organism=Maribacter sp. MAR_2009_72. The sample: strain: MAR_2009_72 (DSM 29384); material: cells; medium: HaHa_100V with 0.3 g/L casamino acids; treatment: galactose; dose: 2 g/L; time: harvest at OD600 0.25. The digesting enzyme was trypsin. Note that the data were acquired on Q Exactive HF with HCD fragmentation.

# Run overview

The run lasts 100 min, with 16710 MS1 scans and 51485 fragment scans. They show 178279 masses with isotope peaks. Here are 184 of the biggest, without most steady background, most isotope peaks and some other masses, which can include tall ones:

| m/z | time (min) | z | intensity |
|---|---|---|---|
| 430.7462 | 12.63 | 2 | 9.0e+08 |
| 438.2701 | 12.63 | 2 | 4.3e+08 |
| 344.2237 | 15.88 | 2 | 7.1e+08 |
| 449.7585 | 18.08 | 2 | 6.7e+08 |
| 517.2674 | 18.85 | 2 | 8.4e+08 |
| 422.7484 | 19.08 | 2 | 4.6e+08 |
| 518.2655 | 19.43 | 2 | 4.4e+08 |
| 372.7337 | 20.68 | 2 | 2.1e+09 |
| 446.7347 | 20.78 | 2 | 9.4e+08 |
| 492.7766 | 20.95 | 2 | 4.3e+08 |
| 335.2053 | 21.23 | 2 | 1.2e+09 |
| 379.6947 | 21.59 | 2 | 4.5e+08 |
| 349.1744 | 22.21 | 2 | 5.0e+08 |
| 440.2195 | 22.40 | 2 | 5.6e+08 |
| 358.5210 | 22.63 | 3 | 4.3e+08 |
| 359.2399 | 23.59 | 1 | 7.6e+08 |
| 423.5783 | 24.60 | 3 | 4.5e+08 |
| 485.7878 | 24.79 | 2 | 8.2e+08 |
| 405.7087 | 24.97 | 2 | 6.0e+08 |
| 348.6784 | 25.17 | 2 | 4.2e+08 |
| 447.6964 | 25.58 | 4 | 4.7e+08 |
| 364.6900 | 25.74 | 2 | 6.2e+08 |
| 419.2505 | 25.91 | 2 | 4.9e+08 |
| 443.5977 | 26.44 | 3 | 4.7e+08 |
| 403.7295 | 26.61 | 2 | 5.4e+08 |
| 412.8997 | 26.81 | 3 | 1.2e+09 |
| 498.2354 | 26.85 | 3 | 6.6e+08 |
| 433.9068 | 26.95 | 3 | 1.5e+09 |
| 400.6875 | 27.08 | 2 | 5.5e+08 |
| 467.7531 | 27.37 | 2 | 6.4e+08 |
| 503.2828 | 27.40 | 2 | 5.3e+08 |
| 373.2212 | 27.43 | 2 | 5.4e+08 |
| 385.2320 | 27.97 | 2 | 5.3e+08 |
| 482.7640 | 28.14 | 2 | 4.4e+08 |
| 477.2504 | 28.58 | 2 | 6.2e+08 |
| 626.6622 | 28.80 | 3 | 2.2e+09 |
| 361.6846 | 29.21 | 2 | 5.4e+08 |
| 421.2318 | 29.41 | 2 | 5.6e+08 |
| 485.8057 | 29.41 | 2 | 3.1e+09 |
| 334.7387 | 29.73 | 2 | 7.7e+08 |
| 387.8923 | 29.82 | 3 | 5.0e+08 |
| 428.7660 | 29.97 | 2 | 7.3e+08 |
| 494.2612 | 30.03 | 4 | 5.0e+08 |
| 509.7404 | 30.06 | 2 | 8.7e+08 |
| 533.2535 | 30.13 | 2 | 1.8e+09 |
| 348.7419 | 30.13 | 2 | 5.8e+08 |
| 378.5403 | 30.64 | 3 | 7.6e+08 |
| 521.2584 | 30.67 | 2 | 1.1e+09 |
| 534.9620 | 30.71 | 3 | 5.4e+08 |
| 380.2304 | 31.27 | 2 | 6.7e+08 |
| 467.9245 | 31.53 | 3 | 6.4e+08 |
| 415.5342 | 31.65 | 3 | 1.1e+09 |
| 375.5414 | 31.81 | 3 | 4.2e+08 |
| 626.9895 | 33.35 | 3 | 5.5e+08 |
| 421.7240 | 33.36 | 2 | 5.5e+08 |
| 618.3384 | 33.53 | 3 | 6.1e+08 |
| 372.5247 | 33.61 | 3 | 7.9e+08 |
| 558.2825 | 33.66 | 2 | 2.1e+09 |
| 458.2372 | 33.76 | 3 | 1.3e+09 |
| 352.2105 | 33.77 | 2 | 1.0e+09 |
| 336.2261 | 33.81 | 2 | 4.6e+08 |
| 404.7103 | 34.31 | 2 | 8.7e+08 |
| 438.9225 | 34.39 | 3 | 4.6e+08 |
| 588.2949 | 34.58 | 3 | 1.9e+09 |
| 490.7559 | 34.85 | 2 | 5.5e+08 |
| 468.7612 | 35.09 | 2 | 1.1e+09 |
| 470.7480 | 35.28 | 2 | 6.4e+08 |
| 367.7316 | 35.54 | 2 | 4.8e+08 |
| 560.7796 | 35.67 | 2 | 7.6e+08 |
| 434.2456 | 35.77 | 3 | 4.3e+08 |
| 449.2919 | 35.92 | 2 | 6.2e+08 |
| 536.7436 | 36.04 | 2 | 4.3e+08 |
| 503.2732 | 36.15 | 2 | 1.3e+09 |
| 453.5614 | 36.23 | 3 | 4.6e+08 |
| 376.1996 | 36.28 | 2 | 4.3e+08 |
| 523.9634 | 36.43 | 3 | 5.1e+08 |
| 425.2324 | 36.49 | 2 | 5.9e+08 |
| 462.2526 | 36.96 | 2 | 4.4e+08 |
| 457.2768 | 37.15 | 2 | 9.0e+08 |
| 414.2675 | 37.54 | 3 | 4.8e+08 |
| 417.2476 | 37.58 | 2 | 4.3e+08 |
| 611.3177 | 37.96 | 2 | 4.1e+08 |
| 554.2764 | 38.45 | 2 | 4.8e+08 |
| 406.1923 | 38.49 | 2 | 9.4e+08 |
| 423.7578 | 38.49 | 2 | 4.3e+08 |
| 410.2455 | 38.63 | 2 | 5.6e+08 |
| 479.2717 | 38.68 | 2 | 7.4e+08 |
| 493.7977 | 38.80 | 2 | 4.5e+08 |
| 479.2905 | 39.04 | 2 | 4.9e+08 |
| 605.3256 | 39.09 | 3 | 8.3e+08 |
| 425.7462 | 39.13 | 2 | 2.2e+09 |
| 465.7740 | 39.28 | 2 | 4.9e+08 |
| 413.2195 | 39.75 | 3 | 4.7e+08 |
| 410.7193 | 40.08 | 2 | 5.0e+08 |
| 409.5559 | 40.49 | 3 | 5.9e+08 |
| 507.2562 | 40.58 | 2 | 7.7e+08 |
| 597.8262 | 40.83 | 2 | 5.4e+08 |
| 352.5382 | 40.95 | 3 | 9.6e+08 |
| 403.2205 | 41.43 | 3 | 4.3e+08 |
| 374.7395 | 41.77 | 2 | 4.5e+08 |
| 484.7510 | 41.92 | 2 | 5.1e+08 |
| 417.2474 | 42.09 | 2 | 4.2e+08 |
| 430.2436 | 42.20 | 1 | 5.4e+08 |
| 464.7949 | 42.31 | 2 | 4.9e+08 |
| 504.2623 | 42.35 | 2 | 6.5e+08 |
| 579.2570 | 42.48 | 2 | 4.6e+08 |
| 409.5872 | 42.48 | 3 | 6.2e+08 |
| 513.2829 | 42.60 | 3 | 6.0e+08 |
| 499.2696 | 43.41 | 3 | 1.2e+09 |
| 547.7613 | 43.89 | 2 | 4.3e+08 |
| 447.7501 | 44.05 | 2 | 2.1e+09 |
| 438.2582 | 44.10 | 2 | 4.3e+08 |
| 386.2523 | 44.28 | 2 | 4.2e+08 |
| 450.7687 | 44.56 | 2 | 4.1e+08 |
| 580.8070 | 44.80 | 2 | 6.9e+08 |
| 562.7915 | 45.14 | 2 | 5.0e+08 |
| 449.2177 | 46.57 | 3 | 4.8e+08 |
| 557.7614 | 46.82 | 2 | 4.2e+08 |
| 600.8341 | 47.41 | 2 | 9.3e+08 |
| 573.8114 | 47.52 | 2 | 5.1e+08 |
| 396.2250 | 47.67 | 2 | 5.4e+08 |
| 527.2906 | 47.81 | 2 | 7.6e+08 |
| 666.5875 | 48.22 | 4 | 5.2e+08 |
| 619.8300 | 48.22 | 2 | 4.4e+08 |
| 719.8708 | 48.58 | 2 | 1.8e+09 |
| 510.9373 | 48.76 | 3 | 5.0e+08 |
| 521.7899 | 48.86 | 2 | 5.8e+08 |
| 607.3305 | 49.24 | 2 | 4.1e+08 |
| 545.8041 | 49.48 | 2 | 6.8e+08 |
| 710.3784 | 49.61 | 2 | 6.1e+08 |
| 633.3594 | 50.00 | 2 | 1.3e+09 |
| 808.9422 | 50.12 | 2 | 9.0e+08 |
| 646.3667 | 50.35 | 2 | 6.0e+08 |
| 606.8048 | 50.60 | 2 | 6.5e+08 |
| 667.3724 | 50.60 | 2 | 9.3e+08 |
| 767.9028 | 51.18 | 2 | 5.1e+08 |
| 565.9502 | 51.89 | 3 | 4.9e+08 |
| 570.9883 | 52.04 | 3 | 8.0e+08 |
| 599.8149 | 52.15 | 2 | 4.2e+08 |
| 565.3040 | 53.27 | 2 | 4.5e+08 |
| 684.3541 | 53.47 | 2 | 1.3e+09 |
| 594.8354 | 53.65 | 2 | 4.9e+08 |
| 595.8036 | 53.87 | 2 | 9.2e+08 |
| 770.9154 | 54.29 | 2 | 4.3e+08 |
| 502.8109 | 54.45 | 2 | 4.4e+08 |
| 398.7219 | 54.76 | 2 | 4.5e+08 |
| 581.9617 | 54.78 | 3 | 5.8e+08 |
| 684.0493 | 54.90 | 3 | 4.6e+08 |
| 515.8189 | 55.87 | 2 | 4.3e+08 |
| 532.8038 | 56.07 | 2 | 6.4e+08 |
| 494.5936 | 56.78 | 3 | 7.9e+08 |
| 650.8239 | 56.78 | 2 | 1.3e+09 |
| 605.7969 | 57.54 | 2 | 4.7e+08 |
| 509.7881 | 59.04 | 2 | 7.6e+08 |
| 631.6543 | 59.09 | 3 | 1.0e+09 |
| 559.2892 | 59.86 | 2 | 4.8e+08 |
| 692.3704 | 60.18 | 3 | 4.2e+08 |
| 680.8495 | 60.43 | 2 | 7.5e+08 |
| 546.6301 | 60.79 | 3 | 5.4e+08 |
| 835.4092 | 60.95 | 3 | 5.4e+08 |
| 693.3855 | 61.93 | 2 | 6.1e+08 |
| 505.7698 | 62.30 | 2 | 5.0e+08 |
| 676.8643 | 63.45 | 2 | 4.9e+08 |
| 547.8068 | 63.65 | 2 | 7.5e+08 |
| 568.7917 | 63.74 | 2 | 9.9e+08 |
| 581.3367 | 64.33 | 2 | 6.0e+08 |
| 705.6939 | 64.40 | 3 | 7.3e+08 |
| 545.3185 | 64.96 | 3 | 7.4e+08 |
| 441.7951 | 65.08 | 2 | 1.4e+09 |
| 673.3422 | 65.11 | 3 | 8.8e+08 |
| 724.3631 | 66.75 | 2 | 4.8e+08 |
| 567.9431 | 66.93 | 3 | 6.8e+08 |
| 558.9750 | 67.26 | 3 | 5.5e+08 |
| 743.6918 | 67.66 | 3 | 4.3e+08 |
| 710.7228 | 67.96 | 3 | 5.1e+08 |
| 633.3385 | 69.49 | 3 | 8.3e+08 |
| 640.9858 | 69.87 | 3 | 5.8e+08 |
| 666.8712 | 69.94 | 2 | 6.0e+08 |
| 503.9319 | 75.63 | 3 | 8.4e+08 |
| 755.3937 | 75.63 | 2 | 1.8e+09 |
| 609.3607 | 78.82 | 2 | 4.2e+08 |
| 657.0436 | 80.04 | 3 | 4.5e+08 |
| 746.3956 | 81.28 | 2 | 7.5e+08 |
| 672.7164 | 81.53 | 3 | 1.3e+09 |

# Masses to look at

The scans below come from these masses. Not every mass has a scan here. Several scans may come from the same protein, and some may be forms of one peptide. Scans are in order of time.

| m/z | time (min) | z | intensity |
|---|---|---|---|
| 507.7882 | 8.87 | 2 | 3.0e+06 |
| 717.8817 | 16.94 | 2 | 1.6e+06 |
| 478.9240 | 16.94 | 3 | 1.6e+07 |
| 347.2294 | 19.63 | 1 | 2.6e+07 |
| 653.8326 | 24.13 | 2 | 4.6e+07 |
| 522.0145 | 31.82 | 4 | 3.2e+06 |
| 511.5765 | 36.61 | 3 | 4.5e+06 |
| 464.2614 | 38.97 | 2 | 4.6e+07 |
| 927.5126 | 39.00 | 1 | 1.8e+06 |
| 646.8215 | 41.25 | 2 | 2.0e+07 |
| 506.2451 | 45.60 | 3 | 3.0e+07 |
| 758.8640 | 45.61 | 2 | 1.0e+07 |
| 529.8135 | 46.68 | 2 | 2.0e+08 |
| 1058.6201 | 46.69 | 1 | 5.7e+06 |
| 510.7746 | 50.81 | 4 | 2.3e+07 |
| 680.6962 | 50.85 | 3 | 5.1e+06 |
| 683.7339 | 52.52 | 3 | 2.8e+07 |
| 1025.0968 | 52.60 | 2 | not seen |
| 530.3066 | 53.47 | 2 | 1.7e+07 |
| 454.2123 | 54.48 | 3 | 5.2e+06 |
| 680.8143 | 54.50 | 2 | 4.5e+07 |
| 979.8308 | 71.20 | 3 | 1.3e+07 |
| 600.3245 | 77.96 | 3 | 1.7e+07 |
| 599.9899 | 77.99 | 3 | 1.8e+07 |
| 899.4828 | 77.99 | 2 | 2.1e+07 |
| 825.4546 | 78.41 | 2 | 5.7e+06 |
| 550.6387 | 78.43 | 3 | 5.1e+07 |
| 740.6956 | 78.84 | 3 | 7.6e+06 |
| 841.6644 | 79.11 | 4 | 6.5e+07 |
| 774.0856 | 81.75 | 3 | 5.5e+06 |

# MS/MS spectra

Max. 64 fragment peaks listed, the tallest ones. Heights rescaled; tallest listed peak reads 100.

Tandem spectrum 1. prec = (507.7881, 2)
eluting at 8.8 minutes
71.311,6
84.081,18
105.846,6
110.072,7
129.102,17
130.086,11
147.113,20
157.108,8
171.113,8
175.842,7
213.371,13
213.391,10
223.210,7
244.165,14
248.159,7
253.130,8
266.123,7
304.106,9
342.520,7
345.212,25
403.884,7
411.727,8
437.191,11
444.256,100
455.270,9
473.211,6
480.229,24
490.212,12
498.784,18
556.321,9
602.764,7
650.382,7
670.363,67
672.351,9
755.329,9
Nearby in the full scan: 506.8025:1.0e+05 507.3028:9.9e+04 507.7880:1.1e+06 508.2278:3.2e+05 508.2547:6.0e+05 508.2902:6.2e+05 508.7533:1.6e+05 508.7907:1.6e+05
Candidates, best first:
1. RQAVTNPTK	0.99
Peak labels:
b(6): 670.363
y(3): 345.212
y(1): 147.113
prec-H2O++: 498.784
K-NH3 immonium: 84.081
y(1)-H2O: 129.102
y(1)-NH3: 130.086
b(4): 455.270
b(5): 556.321
y(2): 248.159

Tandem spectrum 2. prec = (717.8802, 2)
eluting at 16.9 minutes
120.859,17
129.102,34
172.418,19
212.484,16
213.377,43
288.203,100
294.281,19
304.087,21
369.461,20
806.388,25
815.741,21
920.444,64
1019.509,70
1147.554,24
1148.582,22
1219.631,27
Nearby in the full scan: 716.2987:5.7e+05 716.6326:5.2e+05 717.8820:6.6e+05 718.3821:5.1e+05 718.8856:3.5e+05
Candidates, best first:
1. KSTVVNTSQSDIR	0.90
Source protein: Zinc-dependent metalloprotease (SAMN05192540_0497, A0A1H4JPF0, Maribacter dokdonensis)
Peak labels:
y(2): 288.203
y(9): 1019.509
y(8): 920.444
y(11): 1219.631
y(7): 806.388
b(11): 1147.554

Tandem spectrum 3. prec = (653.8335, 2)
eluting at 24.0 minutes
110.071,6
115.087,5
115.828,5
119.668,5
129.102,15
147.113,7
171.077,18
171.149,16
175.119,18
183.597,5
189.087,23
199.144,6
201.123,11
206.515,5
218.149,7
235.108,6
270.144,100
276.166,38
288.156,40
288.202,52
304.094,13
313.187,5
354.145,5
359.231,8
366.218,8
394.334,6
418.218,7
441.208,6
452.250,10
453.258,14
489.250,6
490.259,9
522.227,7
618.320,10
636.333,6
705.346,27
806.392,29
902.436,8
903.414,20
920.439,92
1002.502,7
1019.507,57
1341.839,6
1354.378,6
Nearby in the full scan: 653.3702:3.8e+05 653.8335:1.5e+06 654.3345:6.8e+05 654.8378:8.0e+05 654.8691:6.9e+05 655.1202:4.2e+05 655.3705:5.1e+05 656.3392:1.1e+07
Relative to scan 2, the neutral mass is about 128.09 Da lighter. Recurring here: scan 2's y(2), y(7), y(8) and y(9).
Candidates, best first:
1. STVVNTSQSDIR	0.99
Source protein: Zinc-dependent metalloprotease (SAMN05192540_0497, A0A1H4JPF0, Maribacter dokdonensis)
Peak labels:
b(3)-H2O: 270.144
y(8): 920.439
y(9): 1019.507
y(2): 288.202
b(3): 288.156
y(7): 806.392
y(6): 705.346
b(2): 189.087
y(8)-NH3: 903.414
y(1): 175.119
b(2)-H2O: 171.077
VV-CO internal: 171.149
TV internal: 201.123
y(5): 618.320
y(4): 490.259
y(8)-H2O: 902.436
VV internal: 199.144
VVN internal: 313.187

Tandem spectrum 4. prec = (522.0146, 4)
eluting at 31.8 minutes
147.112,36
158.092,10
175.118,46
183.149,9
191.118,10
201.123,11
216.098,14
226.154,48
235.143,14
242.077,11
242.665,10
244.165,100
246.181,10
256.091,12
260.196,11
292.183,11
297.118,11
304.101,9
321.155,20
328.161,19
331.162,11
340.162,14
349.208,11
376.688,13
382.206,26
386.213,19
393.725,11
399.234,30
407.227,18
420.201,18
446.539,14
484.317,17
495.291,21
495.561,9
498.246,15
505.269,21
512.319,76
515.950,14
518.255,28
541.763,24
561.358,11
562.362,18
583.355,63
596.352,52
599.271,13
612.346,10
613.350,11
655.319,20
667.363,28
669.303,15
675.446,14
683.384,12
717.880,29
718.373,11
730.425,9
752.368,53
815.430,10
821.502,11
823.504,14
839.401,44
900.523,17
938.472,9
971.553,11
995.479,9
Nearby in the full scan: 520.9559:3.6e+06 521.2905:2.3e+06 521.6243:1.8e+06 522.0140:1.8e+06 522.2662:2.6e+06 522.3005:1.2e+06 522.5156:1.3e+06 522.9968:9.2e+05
Candidates, best first:
1. KGVNIAFGTDSGVSPHGENAK	0.99
Peak labels:
b(5): 512.319
b(6): 583.355
y(7): 752.368
y(8): 839.401
y(1): 147.112
b(4): 399.234
y(5): 518.255
b(4)-NH3: 382.206
y(11)++: 541.763
b(5)-NH3: 495.291
y(6): 655.319
y(6)++: 328.161
y(8)++: 420.201
y(14)-H2O++: 669.303
y(10)++: 498.246
y(12)++: 599.271
y(7)++: 376.688
SGVS internal: 331.162
b(6)++: 292.183
y(2)-NH3: 201.123
b(4)-H2O++: 191.118
b(7): 730.425
y(9): 938.472
y(10): 995.479

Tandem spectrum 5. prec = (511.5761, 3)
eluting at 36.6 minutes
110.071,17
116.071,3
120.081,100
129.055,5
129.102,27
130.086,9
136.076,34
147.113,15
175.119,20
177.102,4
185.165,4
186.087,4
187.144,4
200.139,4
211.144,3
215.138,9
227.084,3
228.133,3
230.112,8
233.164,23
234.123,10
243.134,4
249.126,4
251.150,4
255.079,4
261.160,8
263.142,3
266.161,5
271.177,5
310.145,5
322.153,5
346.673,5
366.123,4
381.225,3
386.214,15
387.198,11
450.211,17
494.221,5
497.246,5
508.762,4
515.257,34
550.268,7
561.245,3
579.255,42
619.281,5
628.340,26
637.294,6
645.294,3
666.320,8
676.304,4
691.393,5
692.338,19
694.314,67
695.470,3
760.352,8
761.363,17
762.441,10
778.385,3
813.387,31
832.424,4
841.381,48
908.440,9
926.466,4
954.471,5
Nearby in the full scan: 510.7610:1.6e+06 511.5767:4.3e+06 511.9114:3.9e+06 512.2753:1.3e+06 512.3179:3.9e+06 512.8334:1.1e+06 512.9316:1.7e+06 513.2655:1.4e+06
Candidates, best first:
1. RTEYSGFLEQM[Oxidation]R	0.99
Source protein: Zinc-dependent metalloprotease (SAMN05192540_0497, A0A1H4JPF0, Maribacter dokdonensis)
Peak labels:
F immonium: 120.081
b(6): 694.314
b(7): 841.381
y(4): 579.255
y(4)-CH4SO: 515.257
Y immonium: 136.076
a(7): 813.387
y(5)-CH4SO: 628.340
FL-CO internal: 233.164
y(1): 175.119
y(5): 692.338
y(3): 450.211
y(3)-CH4SO: 386.214
b(3): 387.198
LE-CO internal: 215.138
FL internal: 261.160
a(6): 666.320
b(5): 637.294
y(5)++: 346.673
b(5)-H2O++: 310.145
y(2): 322.153
b(5)-H2O: 619.281
b(8): 954.471
LE internal: 243.134
a(8): 926.466
b(6)-H2O: 676.304
y(4)-H2O: 561.245

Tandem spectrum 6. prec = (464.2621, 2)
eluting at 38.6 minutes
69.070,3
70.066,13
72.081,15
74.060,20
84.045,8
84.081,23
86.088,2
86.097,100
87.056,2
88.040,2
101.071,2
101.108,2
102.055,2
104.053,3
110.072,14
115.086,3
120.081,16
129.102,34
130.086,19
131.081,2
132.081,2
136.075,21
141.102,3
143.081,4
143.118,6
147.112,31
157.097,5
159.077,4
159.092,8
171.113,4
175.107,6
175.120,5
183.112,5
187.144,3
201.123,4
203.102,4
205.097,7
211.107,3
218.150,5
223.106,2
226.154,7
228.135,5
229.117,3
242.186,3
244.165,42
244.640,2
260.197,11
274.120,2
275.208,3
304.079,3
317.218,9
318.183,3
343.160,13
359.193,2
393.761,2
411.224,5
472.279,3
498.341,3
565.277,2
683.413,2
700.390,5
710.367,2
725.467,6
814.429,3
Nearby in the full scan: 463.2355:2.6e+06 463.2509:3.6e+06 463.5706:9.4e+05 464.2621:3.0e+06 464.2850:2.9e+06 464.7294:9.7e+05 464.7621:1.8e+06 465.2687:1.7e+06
Candidates, best first:
1. INDILDPK	0.99
Source protein: Zinc-dependent metalloprotease (SAMN05192540_0497, A0A1H4JPF0, Maribacter dokdonensis)
Peak labels:
L/I immonium: 86.097
y(2): 244.165
y(1)-H2O: 129.102
y(1): 147.112
K-NH3 immonium: 84.081
y(1)-NH3: 130.086
P immonium: 70.066
b(3): 343.160
y(2)-H2O: 226.154
y(6): 700.390
b(2): 228.135
DI-CO internal: 201.123
y(4): 472.279
y(7): 814.429
b(2)-NH3: 211.107
DI internal: 229.117
K immonium: 101.108
N immonium: 87.056
D immonium: 88.040
y(3): 359.193

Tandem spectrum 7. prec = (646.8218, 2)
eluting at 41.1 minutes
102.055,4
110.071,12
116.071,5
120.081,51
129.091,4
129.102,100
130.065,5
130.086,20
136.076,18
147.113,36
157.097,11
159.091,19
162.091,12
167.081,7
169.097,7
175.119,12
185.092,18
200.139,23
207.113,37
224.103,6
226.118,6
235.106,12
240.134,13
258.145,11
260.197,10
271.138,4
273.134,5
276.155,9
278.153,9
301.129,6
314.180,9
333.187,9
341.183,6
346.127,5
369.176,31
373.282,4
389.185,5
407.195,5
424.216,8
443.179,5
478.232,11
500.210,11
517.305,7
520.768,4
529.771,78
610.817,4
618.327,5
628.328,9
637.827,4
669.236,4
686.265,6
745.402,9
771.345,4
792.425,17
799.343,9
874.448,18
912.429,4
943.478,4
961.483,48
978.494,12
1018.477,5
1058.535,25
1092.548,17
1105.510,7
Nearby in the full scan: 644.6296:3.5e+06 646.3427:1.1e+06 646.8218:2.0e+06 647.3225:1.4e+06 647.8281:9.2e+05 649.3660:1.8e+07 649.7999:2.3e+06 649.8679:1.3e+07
Candidates, best first:
1. FSPSEENELIK	0.99
Peak labels:
y(1)-H2O: 129.102
y(9)++: 529.771
F immonium: 120.081
y(8): 961.483
a(2): 207.113
y(1): 147.113
y(9): 1058.535
y(1)-NH3: 130.086
y(7): 874.448
SP internal: 185.092
b(2): 235.106
SP-CO internal: 157.097
y(2): 260.197
y(6): 745.402
SP-H2O internal: 167.081
PSEENE internal: 686.265
PSEE internal: 443.179
y(8)-H2O: 943.478
y(3): 373.282
E immonium: 102.055
y(9)-H2O++: 520.768

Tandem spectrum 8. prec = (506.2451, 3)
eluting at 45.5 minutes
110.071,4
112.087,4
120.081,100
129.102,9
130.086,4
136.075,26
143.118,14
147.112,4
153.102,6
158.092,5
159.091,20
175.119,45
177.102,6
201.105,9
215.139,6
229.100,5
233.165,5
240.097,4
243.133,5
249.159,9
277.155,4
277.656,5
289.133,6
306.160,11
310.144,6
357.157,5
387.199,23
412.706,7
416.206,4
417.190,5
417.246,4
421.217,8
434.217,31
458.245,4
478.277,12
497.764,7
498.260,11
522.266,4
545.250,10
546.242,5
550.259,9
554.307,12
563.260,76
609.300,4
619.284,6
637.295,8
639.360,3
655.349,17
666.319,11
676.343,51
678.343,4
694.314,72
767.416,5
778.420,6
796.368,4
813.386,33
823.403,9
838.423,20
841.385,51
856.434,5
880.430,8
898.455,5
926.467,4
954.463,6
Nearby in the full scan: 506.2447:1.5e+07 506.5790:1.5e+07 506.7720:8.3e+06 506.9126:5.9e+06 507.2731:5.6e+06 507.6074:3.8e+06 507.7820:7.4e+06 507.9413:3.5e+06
Relative to scan 5, the neutral mass is about 15.99 Da lighter. Recurring here: scan 5's b(3), b(5), b(6), b(7), b(8) and y(1). Shifted by that mass: scan 5's y(2) to 306.160, y(3) to 434.217, y(4) to 563.260, y(5) to 676.343.
Candidates, best first:
1. RTEYSGFLEQMR	0.99
Source protein: Zinc-dependent metalloprotease (SAMN05192540_0497, A0A1H4JPF0, Maribacter dokdonensis)
Peak labels:
F immonium: 120.081
y(4): 563.260
b(6): 694.314
y(5): 676.343
b(7): 841.385
y(1): 175.119
a(7): 813.386
y(3): 434.217
Y immonium: 136.075
b(3): 387.199
y(2): 306.160
a(6): 666.319
y(4)-H2O: 545.250
b(4): 550.259
y(6): 823.403
b(5): 637.295
y(7): 880.430
y(2)-NH3: 289.133
b(8): 954.463
b(5)-H2O: 619.284
LE-CO internal: 215.139
b(5)-H2O++: 310.144
y(4)-NH3: 546.242
y(1)-NH3: 158.092
y(3)-NH3: 417.190
LE internal: 243.133
a(8): 926.467
a(5): 609.300
R-NH3 immonium: 112.087
a(4): 522.266
y(3)-H2O: 416.206

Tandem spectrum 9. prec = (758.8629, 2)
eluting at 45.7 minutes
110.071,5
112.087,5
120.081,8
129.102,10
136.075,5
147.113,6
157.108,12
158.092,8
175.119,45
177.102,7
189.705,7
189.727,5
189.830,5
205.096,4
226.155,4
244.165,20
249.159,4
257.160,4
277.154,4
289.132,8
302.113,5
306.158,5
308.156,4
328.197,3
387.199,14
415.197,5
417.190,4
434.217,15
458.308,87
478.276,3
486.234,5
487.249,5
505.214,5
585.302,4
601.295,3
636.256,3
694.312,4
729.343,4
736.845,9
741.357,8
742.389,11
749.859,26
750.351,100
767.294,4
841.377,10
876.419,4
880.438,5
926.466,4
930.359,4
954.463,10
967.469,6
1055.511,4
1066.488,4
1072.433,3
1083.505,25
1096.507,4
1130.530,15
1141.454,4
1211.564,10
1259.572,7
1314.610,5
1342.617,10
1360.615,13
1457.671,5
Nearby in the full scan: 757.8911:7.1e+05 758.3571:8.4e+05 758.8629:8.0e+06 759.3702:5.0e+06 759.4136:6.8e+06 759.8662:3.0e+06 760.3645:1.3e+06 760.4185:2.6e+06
Same neutral mass as scan 8, in a different charge state and at about the same time. Shared peaks include that scan's b(3), b(6), b(7), b(8), y(1), y(2), y(3) and y(7).
Candidates, best first:
1. RTEYSGFLEQMR	0.99
Source protein: Zinc-dependent metalloprotease (SAMN05192540_0497, A0A1H4JPF0, Maribacter dokdonensis)
Peak labels:
prec-NH3++: 750.351
y(1): 175.119
prec-H2O++: 749.859
b(9): 1083.505
y(3): 434.217
y(9): 1130.530
b(3): 387.199
y(11): 1360.615
y(1)-H2O: 157.108
b(11): 1342.617
b(8): 954.463
b(7): 841.377
b(10): 1211.564
y(1)-NH3: 158.092
F immonium: 120.081
y(2)-NH3: 289.132
GF-CO internal: 177.102
y(10): 1259.572
y(8): 967.469
Y immonium: 136.075
a(11): 1314.610
y(2): 306.158
y(7): 880.438
R-NH3 immonium: 112.087
b(6): 694.312
GF internal: 205.096
b(9)-NH3: 1066.488
a(8): 926.466
y(3)-NH3: 417.190
a(9): 1055.511

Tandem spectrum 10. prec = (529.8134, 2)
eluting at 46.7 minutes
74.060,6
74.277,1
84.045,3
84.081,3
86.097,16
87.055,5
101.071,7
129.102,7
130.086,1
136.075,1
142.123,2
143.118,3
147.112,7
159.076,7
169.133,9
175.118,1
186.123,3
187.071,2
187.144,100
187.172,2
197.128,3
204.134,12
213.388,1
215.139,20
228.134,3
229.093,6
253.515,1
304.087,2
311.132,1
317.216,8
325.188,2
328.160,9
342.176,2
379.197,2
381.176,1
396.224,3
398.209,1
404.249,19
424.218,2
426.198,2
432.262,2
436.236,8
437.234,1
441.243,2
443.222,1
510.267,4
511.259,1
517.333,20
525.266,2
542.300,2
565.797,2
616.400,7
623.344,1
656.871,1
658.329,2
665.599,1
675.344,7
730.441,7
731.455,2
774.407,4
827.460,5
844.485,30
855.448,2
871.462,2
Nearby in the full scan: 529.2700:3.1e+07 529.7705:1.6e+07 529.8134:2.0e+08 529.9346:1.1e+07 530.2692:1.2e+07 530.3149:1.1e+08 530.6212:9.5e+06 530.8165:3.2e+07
Candidates, best first:
1. TLNNVLSLGK	0.99
Source protein: Zinc-dependent metalloprotease (SAMN05192540_0497, A0A1H4JPF0, Maribacter dokdonensis)
Peak labels:
a(2): 187.144
y(8): 844.485
b(2): 215.139
y(5): 517.333
y(4): 404.249
L/I immonium: 86.097
y(2): 204.134
NNV internal: 328.160
y(3): 317.216
y(1): 147.112
y(7): 730.441
y(6): 616.400
y(1)-H2O: 129.102
a(1): 74.060
NN internal: 229.093
y(8)-NH3: 827.460
N immonium: 87.055
y(2)-H2O: 186.123
K-NH3 immonium: 84.081
b(2)-H2O: 197.128
LN internal: 228.134
b(5)-NH3: 525.266
LNNV internal: 441.243
LNN internal: 342.176
b(4)-NH3: 426.198
b(4): 443.222
y(1)-NH3: 130.086
Probable second peptide in the scan: DAPVQDWVK [z=2] - b(2) 187.071, y(3) 432.262, y(5) 675.344, y(6) 774.407, y(7) 871.462

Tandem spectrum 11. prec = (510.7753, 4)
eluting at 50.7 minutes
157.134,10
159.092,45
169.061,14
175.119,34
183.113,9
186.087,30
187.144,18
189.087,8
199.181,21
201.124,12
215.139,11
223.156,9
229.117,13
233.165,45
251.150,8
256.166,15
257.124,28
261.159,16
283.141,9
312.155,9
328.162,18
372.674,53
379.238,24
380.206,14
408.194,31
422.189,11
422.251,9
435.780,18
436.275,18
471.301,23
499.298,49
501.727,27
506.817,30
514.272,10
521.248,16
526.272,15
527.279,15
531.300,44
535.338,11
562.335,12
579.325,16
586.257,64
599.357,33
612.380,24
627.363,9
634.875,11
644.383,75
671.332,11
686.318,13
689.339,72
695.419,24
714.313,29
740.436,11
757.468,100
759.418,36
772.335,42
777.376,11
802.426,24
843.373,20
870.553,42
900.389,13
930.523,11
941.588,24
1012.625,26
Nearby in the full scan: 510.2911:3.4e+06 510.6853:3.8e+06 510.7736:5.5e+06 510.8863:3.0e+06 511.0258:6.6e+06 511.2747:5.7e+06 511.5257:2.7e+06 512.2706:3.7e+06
Candidates, best first:
1. AQRDDWAGQAAILLNNKR	0.99
Peak labels:
y(6): 757.468
y(5): 644.383
b(5): 586.257
W immonium: 159.092
y(4): 531.300
b(6): 772.335
y(7): 870.553
y(1): 175.119
y(11)++: 599.357
GQ internal: 186.087
y(9)++: 506.817
AGQ internal: 257.124
y(9): 1012.625
y(8): 941.588
y(6)++: 379.238
y(8)++: 471.301
b(7): 843.373
y(7)++: 435.780
AGQA internal: 328.162
AAI internal: 256.166
b(8): 900.389
y(10)-NH3++: 562.335
y(12)++: 634.875
b(7)++: 422.189
y(6)-NH3: 740.436
y(4)-NH3: 514.272
y(5)-NH3: 627.363

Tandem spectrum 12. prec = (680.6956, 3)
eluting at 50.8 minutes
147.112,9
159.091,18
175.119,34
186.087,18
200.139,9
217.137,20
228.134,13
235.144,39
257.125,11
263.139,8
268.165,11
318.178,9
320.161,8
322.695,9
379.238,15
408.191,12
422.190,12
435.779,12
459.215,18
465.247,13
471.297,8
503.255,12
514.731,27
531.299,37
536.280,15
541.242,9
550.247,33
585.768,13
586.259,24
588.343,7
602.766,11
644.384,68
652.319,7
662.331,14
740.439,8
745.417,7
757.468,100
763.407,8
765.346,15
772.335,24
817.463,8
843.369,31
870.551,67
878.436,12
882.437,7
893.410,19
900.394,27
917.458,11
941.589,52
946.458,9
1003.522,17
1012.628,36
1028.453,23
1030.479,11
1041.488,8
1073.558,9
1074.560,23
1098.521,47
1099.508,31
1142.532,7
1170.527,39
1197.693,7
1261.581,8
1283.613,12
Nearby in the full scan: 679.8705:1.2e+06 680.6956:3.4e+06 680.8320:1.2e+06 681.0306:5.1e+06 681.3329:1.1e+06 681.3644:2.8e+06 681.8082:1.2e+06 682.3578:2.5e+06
Same neutral mass as scan 11, in a different charge state and at about the same time. The peaks in common include scan 11's y(5), y(6), y(6)++, y(7), y(7)++, y(8), y(8)++ and y(9).
Candidates, best first:
1. AQRDDWAGQAAILLNNKR	0.99
Peak labels:
y(6): 757.468
y(5): 644.384
y(7): 870.551
y(8): 941.589
b(11): 1170.527
y(4): 531.299
y(9): 1012.628
y(1): 175.119
b(10)++: 550.247
b(7): 843.369
b(8): 900.394
b(9)++: 514.731
b(6): 772.335
b(5): 586.259
b(9): 1028.453
GQ internal: 186.087
W immonium: 159.091
y(6)++: 379.238
b(11)++: 585.768
LN internal: 228.134
b(12): 1283.613
y(7)++: 435.779
b(7)++: 422.190
AGQ internal: 257.125
LN-CO internal: 200.139
y(5)++: 322.695
b(10)-H2O++: 541.242
y(8)++: 471.297
y(6)-NH3: 740.439
a(11): 1142.532

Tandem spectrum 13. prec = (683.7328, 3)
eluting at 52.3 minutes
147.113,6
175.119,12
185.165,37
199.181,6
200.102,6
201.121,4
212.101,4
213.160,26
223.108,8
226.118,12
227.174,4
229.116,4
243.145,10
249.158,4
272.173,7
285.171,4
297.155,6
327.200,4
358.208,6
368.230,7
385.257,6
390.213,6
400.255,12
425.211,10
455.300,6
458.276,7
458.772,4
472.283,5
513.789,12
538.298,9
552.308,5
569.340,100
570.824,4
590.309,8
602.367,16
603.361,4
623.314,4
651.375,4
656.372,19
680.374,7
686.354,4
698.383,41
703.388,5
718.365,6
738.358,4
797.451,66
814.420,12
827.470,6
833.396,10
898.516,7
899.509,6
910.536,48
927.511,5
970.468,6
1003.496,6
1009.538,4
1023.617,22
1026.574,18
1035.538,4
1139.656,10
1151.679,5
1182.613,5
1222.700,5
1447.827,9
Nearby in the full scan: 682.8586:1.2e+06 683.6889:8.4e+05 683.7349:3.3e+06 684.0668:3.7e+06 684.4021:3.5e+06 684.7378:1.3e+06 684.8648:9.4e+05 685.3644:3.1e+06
Candidates, best first:
1. VLNKFPQAQILVEPSPIR	0.99
Peak labels:
y(5): 569.340
y(7): 797.451
y(8): 910.536
y(6): 698.383
a(2): 185.165
b(2): 213.160
y(9): 1023.617
b(9): 1026.574
b(5): 602.367
PQ internal: 226.118
b(9)++: 513.789
y(1): 175.119
PQAQ internal: 425.211
b(10): 1139.656
NK internal: 243.145
y(13): 1447.827
PQAQI internal: 538.298
b(8): 898.516
y(6)-H2O: 680.374
y(3)-NH3: 368.230
y(3): 385.257
QA internal: 200.102
IL-CO internal: 199.181
b(7): 827.470
PQA internal: 297.155
NKF internal: 390.213
b(4): 455.300
y(10): 1151.679
y(4): 472.283
VE internal: 229.116
y(5)++: 285.171
b(9)-NH3: 1009.538
b(3): 327.200
IL internal: 227.174
VE-CO internal: 201.121

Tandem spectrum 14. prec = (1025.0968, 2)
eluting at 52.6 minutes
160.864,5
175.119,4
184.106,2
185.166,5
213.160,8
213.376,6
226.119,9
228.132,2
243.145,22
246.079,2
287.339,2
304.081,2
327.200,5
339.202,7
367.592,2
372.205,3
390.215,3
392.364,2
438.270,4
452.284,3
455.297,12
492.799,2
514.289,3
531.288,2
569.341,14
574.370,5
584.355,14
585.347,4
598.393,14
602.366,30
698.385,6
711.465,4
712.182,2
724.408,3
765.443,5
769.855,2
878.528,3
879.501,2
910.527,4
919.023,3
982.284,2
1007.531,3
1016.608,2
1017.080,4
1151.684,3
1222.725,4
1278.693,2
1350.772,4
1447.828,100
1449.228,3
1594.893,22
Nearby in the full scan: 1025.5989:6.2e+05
The same neutral mass as scan 13, at another charge and at about the same time. Shared peaks include that scan's b(4), b(5), y(1), y(5), y(6), y(8), y(10) and y(13).
Candidates, best first:
1. VLNKFPQAQILVEPSPIR	0.99
Peak labels:
y(13): 1447.828
b(5): 602.366
NK internal: 243.145
y(14): 1594.893
y(5): 569.341
b(5)-H2O: 584.355
b(4): 455.297
PQ internal: 226.119
b(2): 213.160
y(6): 698.385
a(5): 574.370
a(2): 185.166
b(3): 327.200
b(5)-NH3: 585.347
y(8): 910.527
y(12): 1350.772
y(1): 175.119
y(11): 1222.725
b(4)-NH3: 438.270
y(13)++: 724.408
y(16)++: 919.023
y(10): 1151.684
NKF internal: 390.215
LN internal: 228.132

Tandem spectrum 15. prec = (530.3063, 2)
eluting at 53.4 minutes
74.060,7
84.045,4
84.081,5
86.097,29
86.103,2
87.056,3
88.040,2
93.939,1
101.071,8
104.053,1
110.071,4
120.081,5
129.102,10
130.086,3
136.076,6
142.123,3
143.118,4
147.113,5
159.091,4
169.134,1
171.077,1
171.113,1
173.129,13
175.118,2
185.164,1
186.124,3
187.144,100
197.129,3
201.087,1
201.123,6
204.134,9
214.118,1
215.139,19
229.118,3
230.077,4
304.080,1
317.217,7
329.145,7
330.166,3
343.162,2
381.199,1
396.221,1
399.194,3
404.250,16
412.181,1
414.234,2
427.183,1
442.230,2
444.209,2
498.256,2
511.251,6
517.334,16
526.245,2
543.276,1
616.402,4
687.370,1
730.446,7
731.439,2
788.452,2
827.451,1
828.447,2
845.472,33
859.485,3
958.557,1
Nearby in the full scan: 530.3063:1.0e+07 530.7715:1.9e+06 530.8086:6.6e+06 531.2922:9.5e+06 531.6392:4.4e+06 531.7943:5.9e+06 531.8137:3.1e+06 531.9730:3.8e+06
Compared with scan 10, the neutral mass is about 0.99 Da heavier. Shared peaks include that scan's b(2), y(1), y(2), y(3), y(4), y(5), y(6) and y(7). Shifted by that mass: that scan's b(4) to 444.209, y(8) to 845.472.
Candidates, best first:
1. TLN[Deamidated]NVLSLGK	0.99
Source protein: Zinc-dependent metalloprotease (SAMN05192540_0497, A0A1H4JPF0, Maribacter dokdonensis)
Peak labels:
a(2): 187.144
y(8): 845.472
L/I immonium: 86.097
b(2): 215.139
y(5): 517.334
y(4): 404.250
LS-CO internal: 173.129
y(1)-H2O: 129.102
y(2): 204.134
y(7): 730.446
N[Deamidated]NV internal: 329.145
y(3): 317.217
a(1): 74.060
LS internal: 201.123
K-NH3 immonium: 84.081
y(1): 147.113
N[Deamidated]N internal: 230.077
LG-CO internal: 143.118
y(6): 616.402
y(2)-H2O: 186.124
b(3): 330.166
y(1)-NH3: 130.086
N immonium: 87.056
b(2)-H2O: 197.129
LN[Deamidated] internal: 229.118
y(8)-H2O++: 414.234
LN[Deamidated]NV internal: 442.230
y(8)-NH3: 828.447
b(4): 444.209
LN[Deamidated]N internal: 343.162
b(5)-NH3: 526.245
b(5): 543.276
NV internal: 214.118
LG internal: 171.113
y(9): 958.557
b(4)-NH3: 427.183

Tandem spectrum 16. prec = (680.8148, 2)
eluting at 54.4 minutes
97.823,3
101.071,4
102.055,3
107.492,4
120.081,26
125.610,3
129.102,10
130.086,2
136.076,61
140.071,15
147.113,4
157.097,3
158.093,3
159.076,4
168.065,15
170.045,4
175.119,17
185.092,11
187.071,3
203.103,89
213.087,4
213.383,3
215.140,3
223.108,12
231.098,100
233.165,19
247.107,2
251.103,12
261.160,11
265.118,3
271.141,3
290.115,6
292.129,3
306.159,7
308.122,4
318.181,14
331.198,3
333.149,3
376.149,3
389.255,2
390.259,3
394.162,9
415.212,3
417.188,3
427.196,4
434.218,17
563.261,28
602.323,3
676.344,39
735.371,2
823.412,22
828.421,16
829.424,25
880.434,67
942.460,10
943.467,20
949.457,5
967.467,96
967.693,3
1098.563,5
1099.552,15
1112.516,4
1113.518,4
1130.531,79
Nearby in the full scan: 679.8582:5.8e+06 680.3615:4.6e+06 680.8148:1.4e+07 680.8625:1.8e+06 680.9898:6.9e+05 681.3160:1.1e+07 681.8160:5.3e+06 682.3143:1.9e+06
Against scan 9, the neutral mass is about 156.10 Da lighter. Recurring here: that scan's y(1), y(2), y(3), y(7), y(8) and y(9). Shifted by that mass: that scan's b(3) to 231.098 (b(2) here).
Candidates, best first:
1. TEYSGFLEQMR	0.99
Source protein: Zinc-dependent metalloprotease (SAMN05192540_0497, A0A1H4JPF0, Maribacter dokdonensis)
Peak labels:
b(2): 231.098
y(8): 967.467
a(2): 203.103
y(9): 1130.531
y(7): 880.434
Y immonium: 136.076
y(5): 676.344
y(4): 563.261
F immonium: 120.081
y(6): 823.412
FL-CO internal: 233.165
y(3): 434.218
y(1): 175.119
GFL internal: 318.181
YS internal: 251.103
YS-CO internal: 223.108
FL internal: 261.160
b(3): 394.162
y(2): 306.159
YSG-H2O internal: 290.115
y(8)-H2O: 949.457
Q immonium: 101.071
y(9)-H2O iso1: 1113.518
y(9)-H2O: 1112.516
YSG internal: 308.122
b(2)-H2O: 213.087
y(1)-NH3: 158.093
E immonium: 102.055
b(3)-H2O: 376.149
SGF internal: 292.129
y(3)-NH3: 417.188

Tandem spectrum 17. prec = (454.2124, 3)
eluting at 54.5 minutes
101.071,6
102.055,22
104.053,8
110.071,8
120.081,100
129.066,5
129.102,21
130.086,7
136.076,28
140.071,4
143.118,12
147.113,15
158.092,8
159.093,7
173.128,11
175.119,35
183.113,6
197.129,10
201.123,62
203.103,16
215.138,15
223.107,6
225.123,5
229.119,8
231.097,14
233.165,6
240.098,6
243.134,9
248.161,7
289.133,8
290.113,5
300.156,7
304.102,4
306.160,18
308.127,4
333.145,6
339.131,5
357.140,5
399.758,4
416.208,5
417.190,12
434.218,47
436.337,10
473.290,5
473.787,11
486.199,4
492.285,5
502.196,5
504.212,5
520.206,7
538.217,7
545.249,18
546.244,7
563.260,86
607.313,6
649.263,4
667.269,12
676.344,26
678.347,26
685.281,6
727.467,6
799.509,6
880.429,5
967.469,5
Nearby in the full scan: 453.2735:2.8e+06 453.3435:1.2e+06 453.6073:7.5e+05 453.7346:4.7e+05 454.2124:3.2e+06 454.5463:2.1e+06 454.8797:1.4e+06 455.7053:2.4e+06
Same neutral mass as scan 16, in a different charge state and at about the same time. Shared peaks include that scan's b(2), y(1), y(2), y(3), y(4), y(5), y(7) and y(8).
Candidates, best first:
1. TEYSGFLEQMR	0.99
Source protein: Zinc-dependent metalloprotease (SAMN05192540_0497, A0A1H4JPF0, Maribacter dokdonensis)
Peak labels:
F immonium: 120.081
y(4): 563.260
y(3): 434.218
y(1): 175.119
Y immonium: 136.076
y(5): 676.344
E immonium: 102.055
y(2): 306.160
y(4)-H2O: 545.249
a(2): 203.103
LE-CO internal: 215.138
b(2): 231.097
y(3)-NH3: 417.190
b(6)-H2O: 667.269
LE internal: 243.134
y(2)-NH3: 289.133
M immonium: 104.053
y(1)-NH3: 158.092
b(5)-H2O: 520.206
b(5): 538.217
Q immonium: 101.071
b(6): 685.281
y(8): 967.469
y(7): 880.429
y(3)-H2O: 416.208
YSG-H2O internal: 290.113
LE-H2O internal: 225.123
YSG internal: 308.127
Probable second peptide in the scan: DIADLMTK [z=2] - y(1) 147.113, b(2) 229.119, y(2) 248.161, b(3) 300.156, y(4) 492.285, y(5) 607.313, y(6) 678.347

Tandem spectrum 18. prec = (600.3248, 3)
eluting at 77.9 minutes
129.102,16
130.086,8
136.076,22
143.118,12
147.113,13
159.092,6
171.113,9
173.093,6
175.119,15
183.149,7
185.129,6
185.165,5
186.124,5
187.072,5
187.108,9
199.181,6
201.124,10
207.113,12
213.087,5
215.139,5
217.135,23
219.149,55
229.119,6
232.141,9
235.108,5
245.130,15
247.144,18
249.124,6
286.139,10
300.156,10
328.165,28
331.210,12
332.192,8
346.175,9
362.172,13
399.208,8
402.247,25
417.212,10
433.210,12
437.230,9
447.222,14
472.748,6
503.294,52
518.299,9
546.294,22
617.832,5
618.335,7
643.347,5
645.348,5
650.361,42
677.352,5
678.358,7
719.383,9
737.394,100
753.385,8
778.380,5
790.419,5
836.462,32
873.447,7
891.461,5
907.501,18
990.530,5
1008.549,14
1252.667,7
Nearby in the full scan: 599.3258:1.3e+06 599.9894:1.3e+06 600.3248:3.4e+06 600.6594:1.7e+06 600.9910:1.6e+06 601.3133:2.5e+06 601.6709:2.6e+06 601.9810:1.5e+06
Candidates, best first:
1. FVDALPFTAVSFTAVGR isolated at M+1	0.99
Peak labels:
y(7): 737.394
a(2): 219.149
y(5): 503.294
y(6): 650.361
y(8): 836.462
PFT-H2O internal: 328.165
y(4): 402.247
PF-CO internal: 217.135
b(5): 546.294
b(2): 247.144
y(9): 907.501
PF internal: 245.130
y(1): 175.119
y(10): 1008.549
b(3): 362.172
SF-CO internal: 207.113
AV-CO internal: 143.118
b(4): 433.210
y(3): 331.210
PFTA internal: 417.212
VDA internal: 286.139
DAL internal: 300.156
y(7)-H2O: 719.383
AV internal: 171.113
PFT internal: 346.175
y(2): 232.141
VS internal: 187.108
a(5): 518.299
b(8)-H2O: 873.447
y(12): 1252.667
y(12)-H2O++ iso1: 618.335
TA internal: 173.093
FT internal: 249.124
AL internal: 185.129
y(10)-H2O: 990.530
DA internal: 187.072
SF internal: 235.108
y(12)-H2O++: 617.832
b(8): 891.461
b(7): 790.419
b(6): 643.347

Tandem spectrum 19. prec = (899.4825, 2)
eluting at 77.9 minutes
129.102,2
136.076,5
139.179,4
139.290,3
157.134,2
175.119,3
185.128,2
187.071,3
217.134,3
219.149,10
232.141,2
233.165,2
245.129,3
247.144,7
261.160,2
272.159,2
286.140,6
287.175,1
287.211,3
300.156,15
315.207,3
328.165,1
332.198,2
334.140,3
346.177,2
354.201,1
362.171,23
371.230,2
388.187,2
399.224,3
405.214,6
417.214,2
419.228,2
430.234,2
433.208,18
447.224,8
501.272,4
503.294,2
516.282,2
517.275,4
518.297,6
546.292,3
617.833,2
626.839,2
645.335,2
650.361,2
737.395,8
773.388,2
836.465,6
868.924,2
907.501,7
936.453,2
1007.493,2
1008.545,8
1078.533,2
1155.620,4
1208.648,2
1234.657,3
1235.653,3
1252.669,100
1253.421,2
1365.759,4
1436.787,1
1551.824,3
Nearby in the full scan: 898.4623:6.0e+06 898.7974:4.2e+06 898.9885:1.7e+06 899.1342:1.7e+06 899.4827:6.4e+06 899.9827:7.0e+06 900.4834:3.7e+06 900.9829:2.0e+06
Candidates, best first:
1. FVDALPFTAVSFTAVGR	0.99
Peak labels:
y(12): 1252.669
b(3): 362.171
b(4): 433.208
DAL internal: 300.156
a(2): 219.149
y(10): 1008.545
y(7): 737.395
b(2): 247.144
y(9): 907.501
a(4): 405.214
VDA internal: 286.140
y(8): 836.465
a(5): 518.297
y(11): 1155.620
y(13): 1365.759
PF-CO internal: 217.134
DA internal: 187.071
b(5): 546.292
y(12)-NH3: 1235.653
PF internal: 245.129
y(15): 1551.824
y(1): 175.119
y(12)-H2O: 1234.657
VDAL internal: 399.224
AL internal: 185.128
y(6): 650.361
AL-CO internal: 157.134
y(2): 232.141
PFTA internal: 417.214
y(12)++: 626.839
PFT internal: 346.177
y(5): 503.294
PFTAV internal: 516.282
FTAV internal: 419.228
TAV internal: 272.159
y(12)-H2O++: 617.833
PFT-H2O internal: 328.165
y(14): 1436.787

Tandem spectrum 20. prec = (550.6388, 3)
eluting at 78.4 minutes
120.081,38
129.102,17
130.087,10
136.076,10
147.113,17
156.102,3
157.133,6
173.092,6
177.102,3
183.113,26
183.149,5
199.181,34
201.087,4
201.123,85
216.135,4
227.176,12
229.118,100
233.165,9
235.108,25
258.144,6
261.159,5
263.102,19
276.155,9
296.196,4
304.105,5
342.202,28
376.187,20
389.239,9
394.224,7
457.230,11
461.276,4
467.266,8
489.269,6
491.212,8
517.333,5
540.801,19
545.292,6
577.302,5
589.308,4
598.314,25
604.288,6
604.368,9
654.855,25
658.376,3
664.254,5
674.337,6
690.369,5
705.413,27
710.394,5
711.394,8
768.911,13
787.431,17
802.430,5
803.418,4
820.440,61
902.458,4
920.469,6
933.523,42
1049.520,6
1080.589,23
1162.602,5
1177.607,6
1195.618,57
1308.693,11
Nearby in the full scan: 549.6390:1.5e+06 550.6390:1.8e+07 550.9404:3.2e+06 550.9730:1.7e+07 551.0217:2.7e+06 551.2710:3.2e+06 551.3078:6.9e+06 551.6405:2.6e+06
Candidates, best first:
1. IDIIDFLDTSKLEK	0.99
Peak labels:
b(2): 229.118
a(2): 201.123
y(7): 820.440
y(10): 1195.618
y(8): 933.523
F immonium: 120.081
II-CO internal: 199.181
b(3): 342.202
y(6): 705.413
y(10)++: 598.314
y(11)++: 654.855
DF-CO internal: 235.108
y(9): 1080.589
IDF internal: 376.187
y(9)++: 540.801
DF internal: 263.102
y(1): 147.113
y(1)-H2O: 129.102
y(13)++: 768.911
II internal: 227.176
DIID internal: 457.230
y(11): 1308.693
y(1)-NH3: 130.087
y(2): 276.155
FL-CO internal: 233.165
y(3): 389.239
y(5): 604.368
y(12)++: 711.394
DFLD internal: 491.212
y(8)++: 467.266
y(2)-H2O: 258.144
IIDF internal: 489.269
y(10)-H2O: 1177.607
y(7)-H2O: 802.430
y(4): 517.333
FL internal: 261.159
SK internal: 216.135
y(10)-H2O++: 589.308
y(7)-NH3: 803.418

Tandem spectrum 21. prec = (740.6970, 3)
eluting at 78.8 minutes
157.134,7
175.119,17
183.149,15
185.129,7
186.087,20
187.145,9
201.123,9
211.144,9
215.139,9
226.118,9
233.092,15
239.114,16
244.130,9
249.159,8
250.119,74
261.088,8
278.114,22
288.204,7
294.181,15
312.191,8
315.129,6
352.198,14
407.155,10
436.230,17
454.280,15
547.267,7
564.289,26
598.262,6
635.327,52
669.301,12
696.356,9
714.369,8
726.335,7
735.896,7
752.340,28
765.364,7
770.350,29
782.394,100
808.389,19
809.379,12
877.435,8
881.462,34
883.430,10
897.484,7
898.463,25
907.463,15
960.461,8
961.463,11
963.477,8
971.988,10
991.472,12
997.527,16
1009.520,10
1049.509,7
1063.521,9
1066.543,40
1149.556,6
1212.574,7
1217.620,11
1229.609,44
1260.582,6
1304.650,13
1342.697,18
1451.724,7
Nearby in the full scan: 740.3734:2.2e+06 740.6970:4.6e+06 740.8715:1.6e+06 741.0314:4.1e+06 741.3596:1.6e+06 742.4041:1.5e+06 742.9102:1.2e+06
Candidates, best first:
1. NYEDLDKLYGQVFAQFNR	0.99
Source protein: Zinc-dependent metalloprotease (SAMN05192540_0497, A0A1H4JPF0, Maribacter dokdonensis)
Peak labels:
y(6): 782.394
a(2): 250.119
y(5): 635.327
y(10): 1229.609
y(9): 1066.543
y(7): 881.462
y(4): 564.289
y(15)-H2O++: 898.463
b(2): 278.114
GQ internal: 186.087
y(11): 1342.697
y(3): 436.230
y(1): 175.119
y(15)++: 907.463
b(8): 991.472
b(3): 407.155
y(8): 1009.520
y(16)++: 971.988
DK internal: 244.130
y(16)-NH3++: 963.477
b(2)-NH3: 261.088
y(9)-NH3: 1049.509
y(10)-NH3: 1212.574
y(6)-NH3: 765.364
y(4)-NH3: 547.267
y(12)++: 735.896

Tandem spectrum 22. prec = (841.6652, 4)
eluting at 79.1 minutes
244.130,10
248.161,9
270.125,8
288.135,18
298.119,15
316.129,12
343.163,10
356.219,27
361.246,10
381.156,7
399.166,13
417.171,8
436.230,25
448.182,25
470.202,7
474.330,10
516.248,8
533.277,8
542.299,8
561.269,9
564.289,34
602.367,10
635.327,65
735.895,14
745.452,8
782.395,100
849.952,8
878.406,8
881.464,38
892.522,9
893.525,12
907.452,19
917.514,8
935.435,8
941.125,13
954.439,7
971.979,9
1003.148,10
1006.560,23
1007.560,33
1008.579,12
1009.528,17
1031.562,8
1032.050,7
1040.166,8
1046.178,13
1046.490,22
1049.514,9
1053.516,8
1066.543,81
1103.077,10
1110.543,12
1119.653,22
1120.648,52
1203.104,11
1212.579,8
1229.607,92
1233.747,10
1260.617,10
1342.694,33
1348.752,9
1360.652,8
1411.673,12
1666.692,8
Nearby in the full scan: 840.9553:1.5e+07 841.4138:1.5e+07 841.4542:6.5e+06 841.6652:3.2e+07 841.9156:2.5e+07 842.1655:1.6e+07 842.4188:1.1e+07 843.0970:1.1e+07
Candidates, best first:
1. LIEWTAEDGKNYEDLDKLYGQVFAQFNR isolated at M+1	0.99
Source protein: Zinc-dependent metalloprotease (SAMN05192540_0497, A0A1H4JPF0, Maribacter dokdonensis)
Peak labels:
y(6): 782.395
y(10): 1229.607
y(9): 1066.543
y(5): 635.327
y(7): 881.464
y(4): 564.289
y(11): 1342.694
b(3): 356.219
y(3): 436.230
WT internal: 288.135
y(8): 1009.528
EW-H2O internal: 298.119
y(12)++: 735.895
y(24)+++: 941.125
y(18)++: 1110.543
EW internal: 316.129
y(20)++: 1203.104
y(21)++: 1260.617
y(25)+++: 1003.148
DK internal: 244.130
y(16)++: 971.979
y(9)-NH3: 1049.514
y(14)++: 849.952
y(10)-NH3: 1212.579
WT-H2O internal: 270.125
y(17)++: 1053.516
b(4): 542.299
y(23)++: 1360.652

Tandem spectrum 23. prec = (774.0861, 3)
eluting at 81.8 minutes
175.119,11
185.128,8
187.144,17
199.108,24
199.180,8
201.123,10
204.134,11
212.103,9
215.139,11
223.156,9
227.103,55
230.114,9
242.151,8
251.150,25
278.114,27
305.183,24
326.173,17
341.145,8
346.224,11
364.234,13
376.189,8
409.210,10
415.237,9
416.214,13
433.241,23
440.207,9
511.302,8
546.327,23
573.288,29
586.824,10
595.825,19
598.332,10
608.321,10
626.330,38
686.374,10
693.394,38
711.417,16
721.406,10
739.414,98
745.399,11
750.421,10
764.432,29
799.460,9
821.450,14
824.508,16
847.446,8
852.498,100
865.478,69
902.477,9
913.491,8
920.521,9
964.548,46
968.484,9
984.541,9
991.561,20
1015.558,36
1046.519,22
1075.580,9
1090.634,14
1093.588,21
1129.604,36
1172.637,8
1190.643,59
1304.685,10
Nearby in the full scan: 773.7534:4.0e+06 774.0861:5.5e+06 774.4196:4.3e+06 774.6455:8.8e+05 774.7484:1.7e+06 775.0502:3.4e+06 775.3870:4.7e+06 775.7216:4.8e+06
Candidates, best first:
1. HLLFDLIYNPEVTAFLQTGK isolated at M+1	0.99
Peak labels:
b(7): 852.498
b(6): 739.414
y(8): 865.478
y(11): 1190.643
PE internal: 227.103
y(9): 964.548
y(6): 693.394
b(5): 626.330
b(8): 1015.558
b(9): 1129.604
y(7): 764.432
YN internal: 278.114
b(2): 251.150
PE-CO internal: 199.108
y(3): 305.183
y(4): 433.241
y(5): 546.327
y(10): 1093.588
y(11)++: 595.825
PEV internal: 326.173
a(7): 824.508
a(6): 711.417
b(3): 364.234
y(4)-NH3: 416.214
b(3)-H2O: 346.224
y(2): 204.134
a(5): 598.332
VT internal: 201.123
b(5)-H2O: 608.321
y(11)-H2O++: 586.824
y(12): 1304.685
b(6)-H2O: 721.406
QT internal: 230.114
a(2): 223.156
y(10)-H2O: 1075.580
NP internal: 212.103
b(4): 511.302
NPE internal: 341.145
y(11)-H2O: 1172.637
LFD internal: 376.189
LQ internal: 242.151

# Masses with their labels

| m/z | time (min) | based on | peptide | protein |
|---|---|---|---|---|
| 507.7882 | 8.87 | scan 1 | RQAVTNPTK | - |
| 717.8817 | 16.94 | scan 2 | KSTVVNTSQSDIR | Zinc-dependent metalloprotease (A0A1H4JPF0) |
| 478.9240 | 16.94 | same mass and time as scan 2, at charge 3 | KSTVVNTSQSDIR | Zinc-dependent metalloprotease (A0A1H4JPF0) |
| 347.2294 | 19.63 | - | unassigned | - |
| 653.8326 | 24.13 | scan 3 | STVVNTSQSDIR | Zinc-dependent metalloprotease (A0A1H4JPF0) |
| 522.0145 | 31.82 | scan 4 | KGVNIAFGTDSGVSPHGENAK | - |
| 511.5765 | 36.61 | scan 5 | RTEYSGFLEQM[Oxidation]R | Zinc-dependent metalloprotease (A0A1H4JPF0) |
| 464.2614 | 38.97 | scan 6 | INDILDPK | Zinc-dependent metalloprotease (A0A1H4JPF0) |
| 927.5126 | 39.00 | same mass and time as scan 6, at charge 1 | INDILDPK | Zinc-dependent metalloprotease (A0A1H4JPF0) |
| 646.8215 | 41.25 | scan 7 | FSPSEENELIK | - |
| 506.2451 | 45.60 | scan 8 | RTEYSGFLEQMR | Zinc-dependent metalloprotease (A0A1H4JPF0) |
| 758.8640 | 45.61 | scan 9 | RTEYSGFLEQMR | Zinc-dependent metalloprotease (A0A1H4JPF0) |
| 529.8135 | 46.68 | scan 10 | TLNNVLSLGK | Zinc-dependent metalloprotease (A0A1H4JPF0) |
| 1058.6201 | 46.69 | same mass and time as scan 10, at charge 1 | TLNNVLSLGK | Zinc-dependent metalloprotease (A0A1H4JPF0) |
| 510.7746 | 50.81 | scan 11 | AQRDDWAGQAAILLNNKR | - |
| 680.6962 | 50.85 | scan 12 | AQRDDWAGQAAILLNNKR | - |
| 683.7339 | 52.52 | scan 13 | VLNKFPQAQILVEPSPIR | - |
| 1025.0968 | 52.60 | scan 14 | VLNKFPQAQILVEPSPIR | - |
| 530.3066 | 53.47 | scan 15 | TLN[Deamidated]NVLSLGK | Zinc-dependent metalloprotease (A0A1H4JPF0) |
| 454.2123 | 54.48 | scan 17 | TEYSGFLEQMR | Zinc-dependent metalloprotease (A0A1H4JPF0) |
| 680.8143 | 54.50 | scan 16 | TEYSGFLEQMR | Zinc-dependent metalloprotease (A0A1H4JPF0) |
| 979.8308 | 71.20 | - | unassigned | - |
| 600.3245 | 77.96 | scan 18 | FVDALPFTAVSFTAVGR isolated at M+1 | - |
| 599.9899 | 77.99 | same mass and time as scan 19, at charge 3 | FVDALPFTAVSFTAVGR | - |
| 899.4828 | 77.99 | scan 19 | FVDALPFTAVSFTAVGR | - |
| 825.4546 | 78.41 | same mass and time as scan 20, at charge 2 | IDIIDFLDTSKLEK | - |
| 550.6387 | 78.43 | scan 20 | IDIIDFLDTSKLEK | - |
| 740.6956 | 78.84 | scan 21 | NYEDLDKLYGQVFAQFNR | Zinc-dependent metalloprotease (A0A1H4JPF0) |
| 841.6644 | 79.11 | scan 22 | LIEWTAEDGKNYEDLDKLYGQVFAQFNR isolated at M+1 | Zinc-dependent metalloprotease (A0A1H4JPF0) |
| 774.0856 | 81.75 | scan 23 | HLLFDLIYNPEVTAFLQTGK isolated at M+1 | - |

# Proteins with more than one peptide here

- Scans 2, 3, 5, 6, 8, 9, 10, 15, 16, 17, 21 and 22: 8 peptides of Zinc-dependent metalloprotease (SAMN05192540_0497, A0A1H4JPF0, Maribacter dokdonensis). These scans cover residues 586-613, 673-684, 690-699, 773-785 and 822-829 of its 829 residues.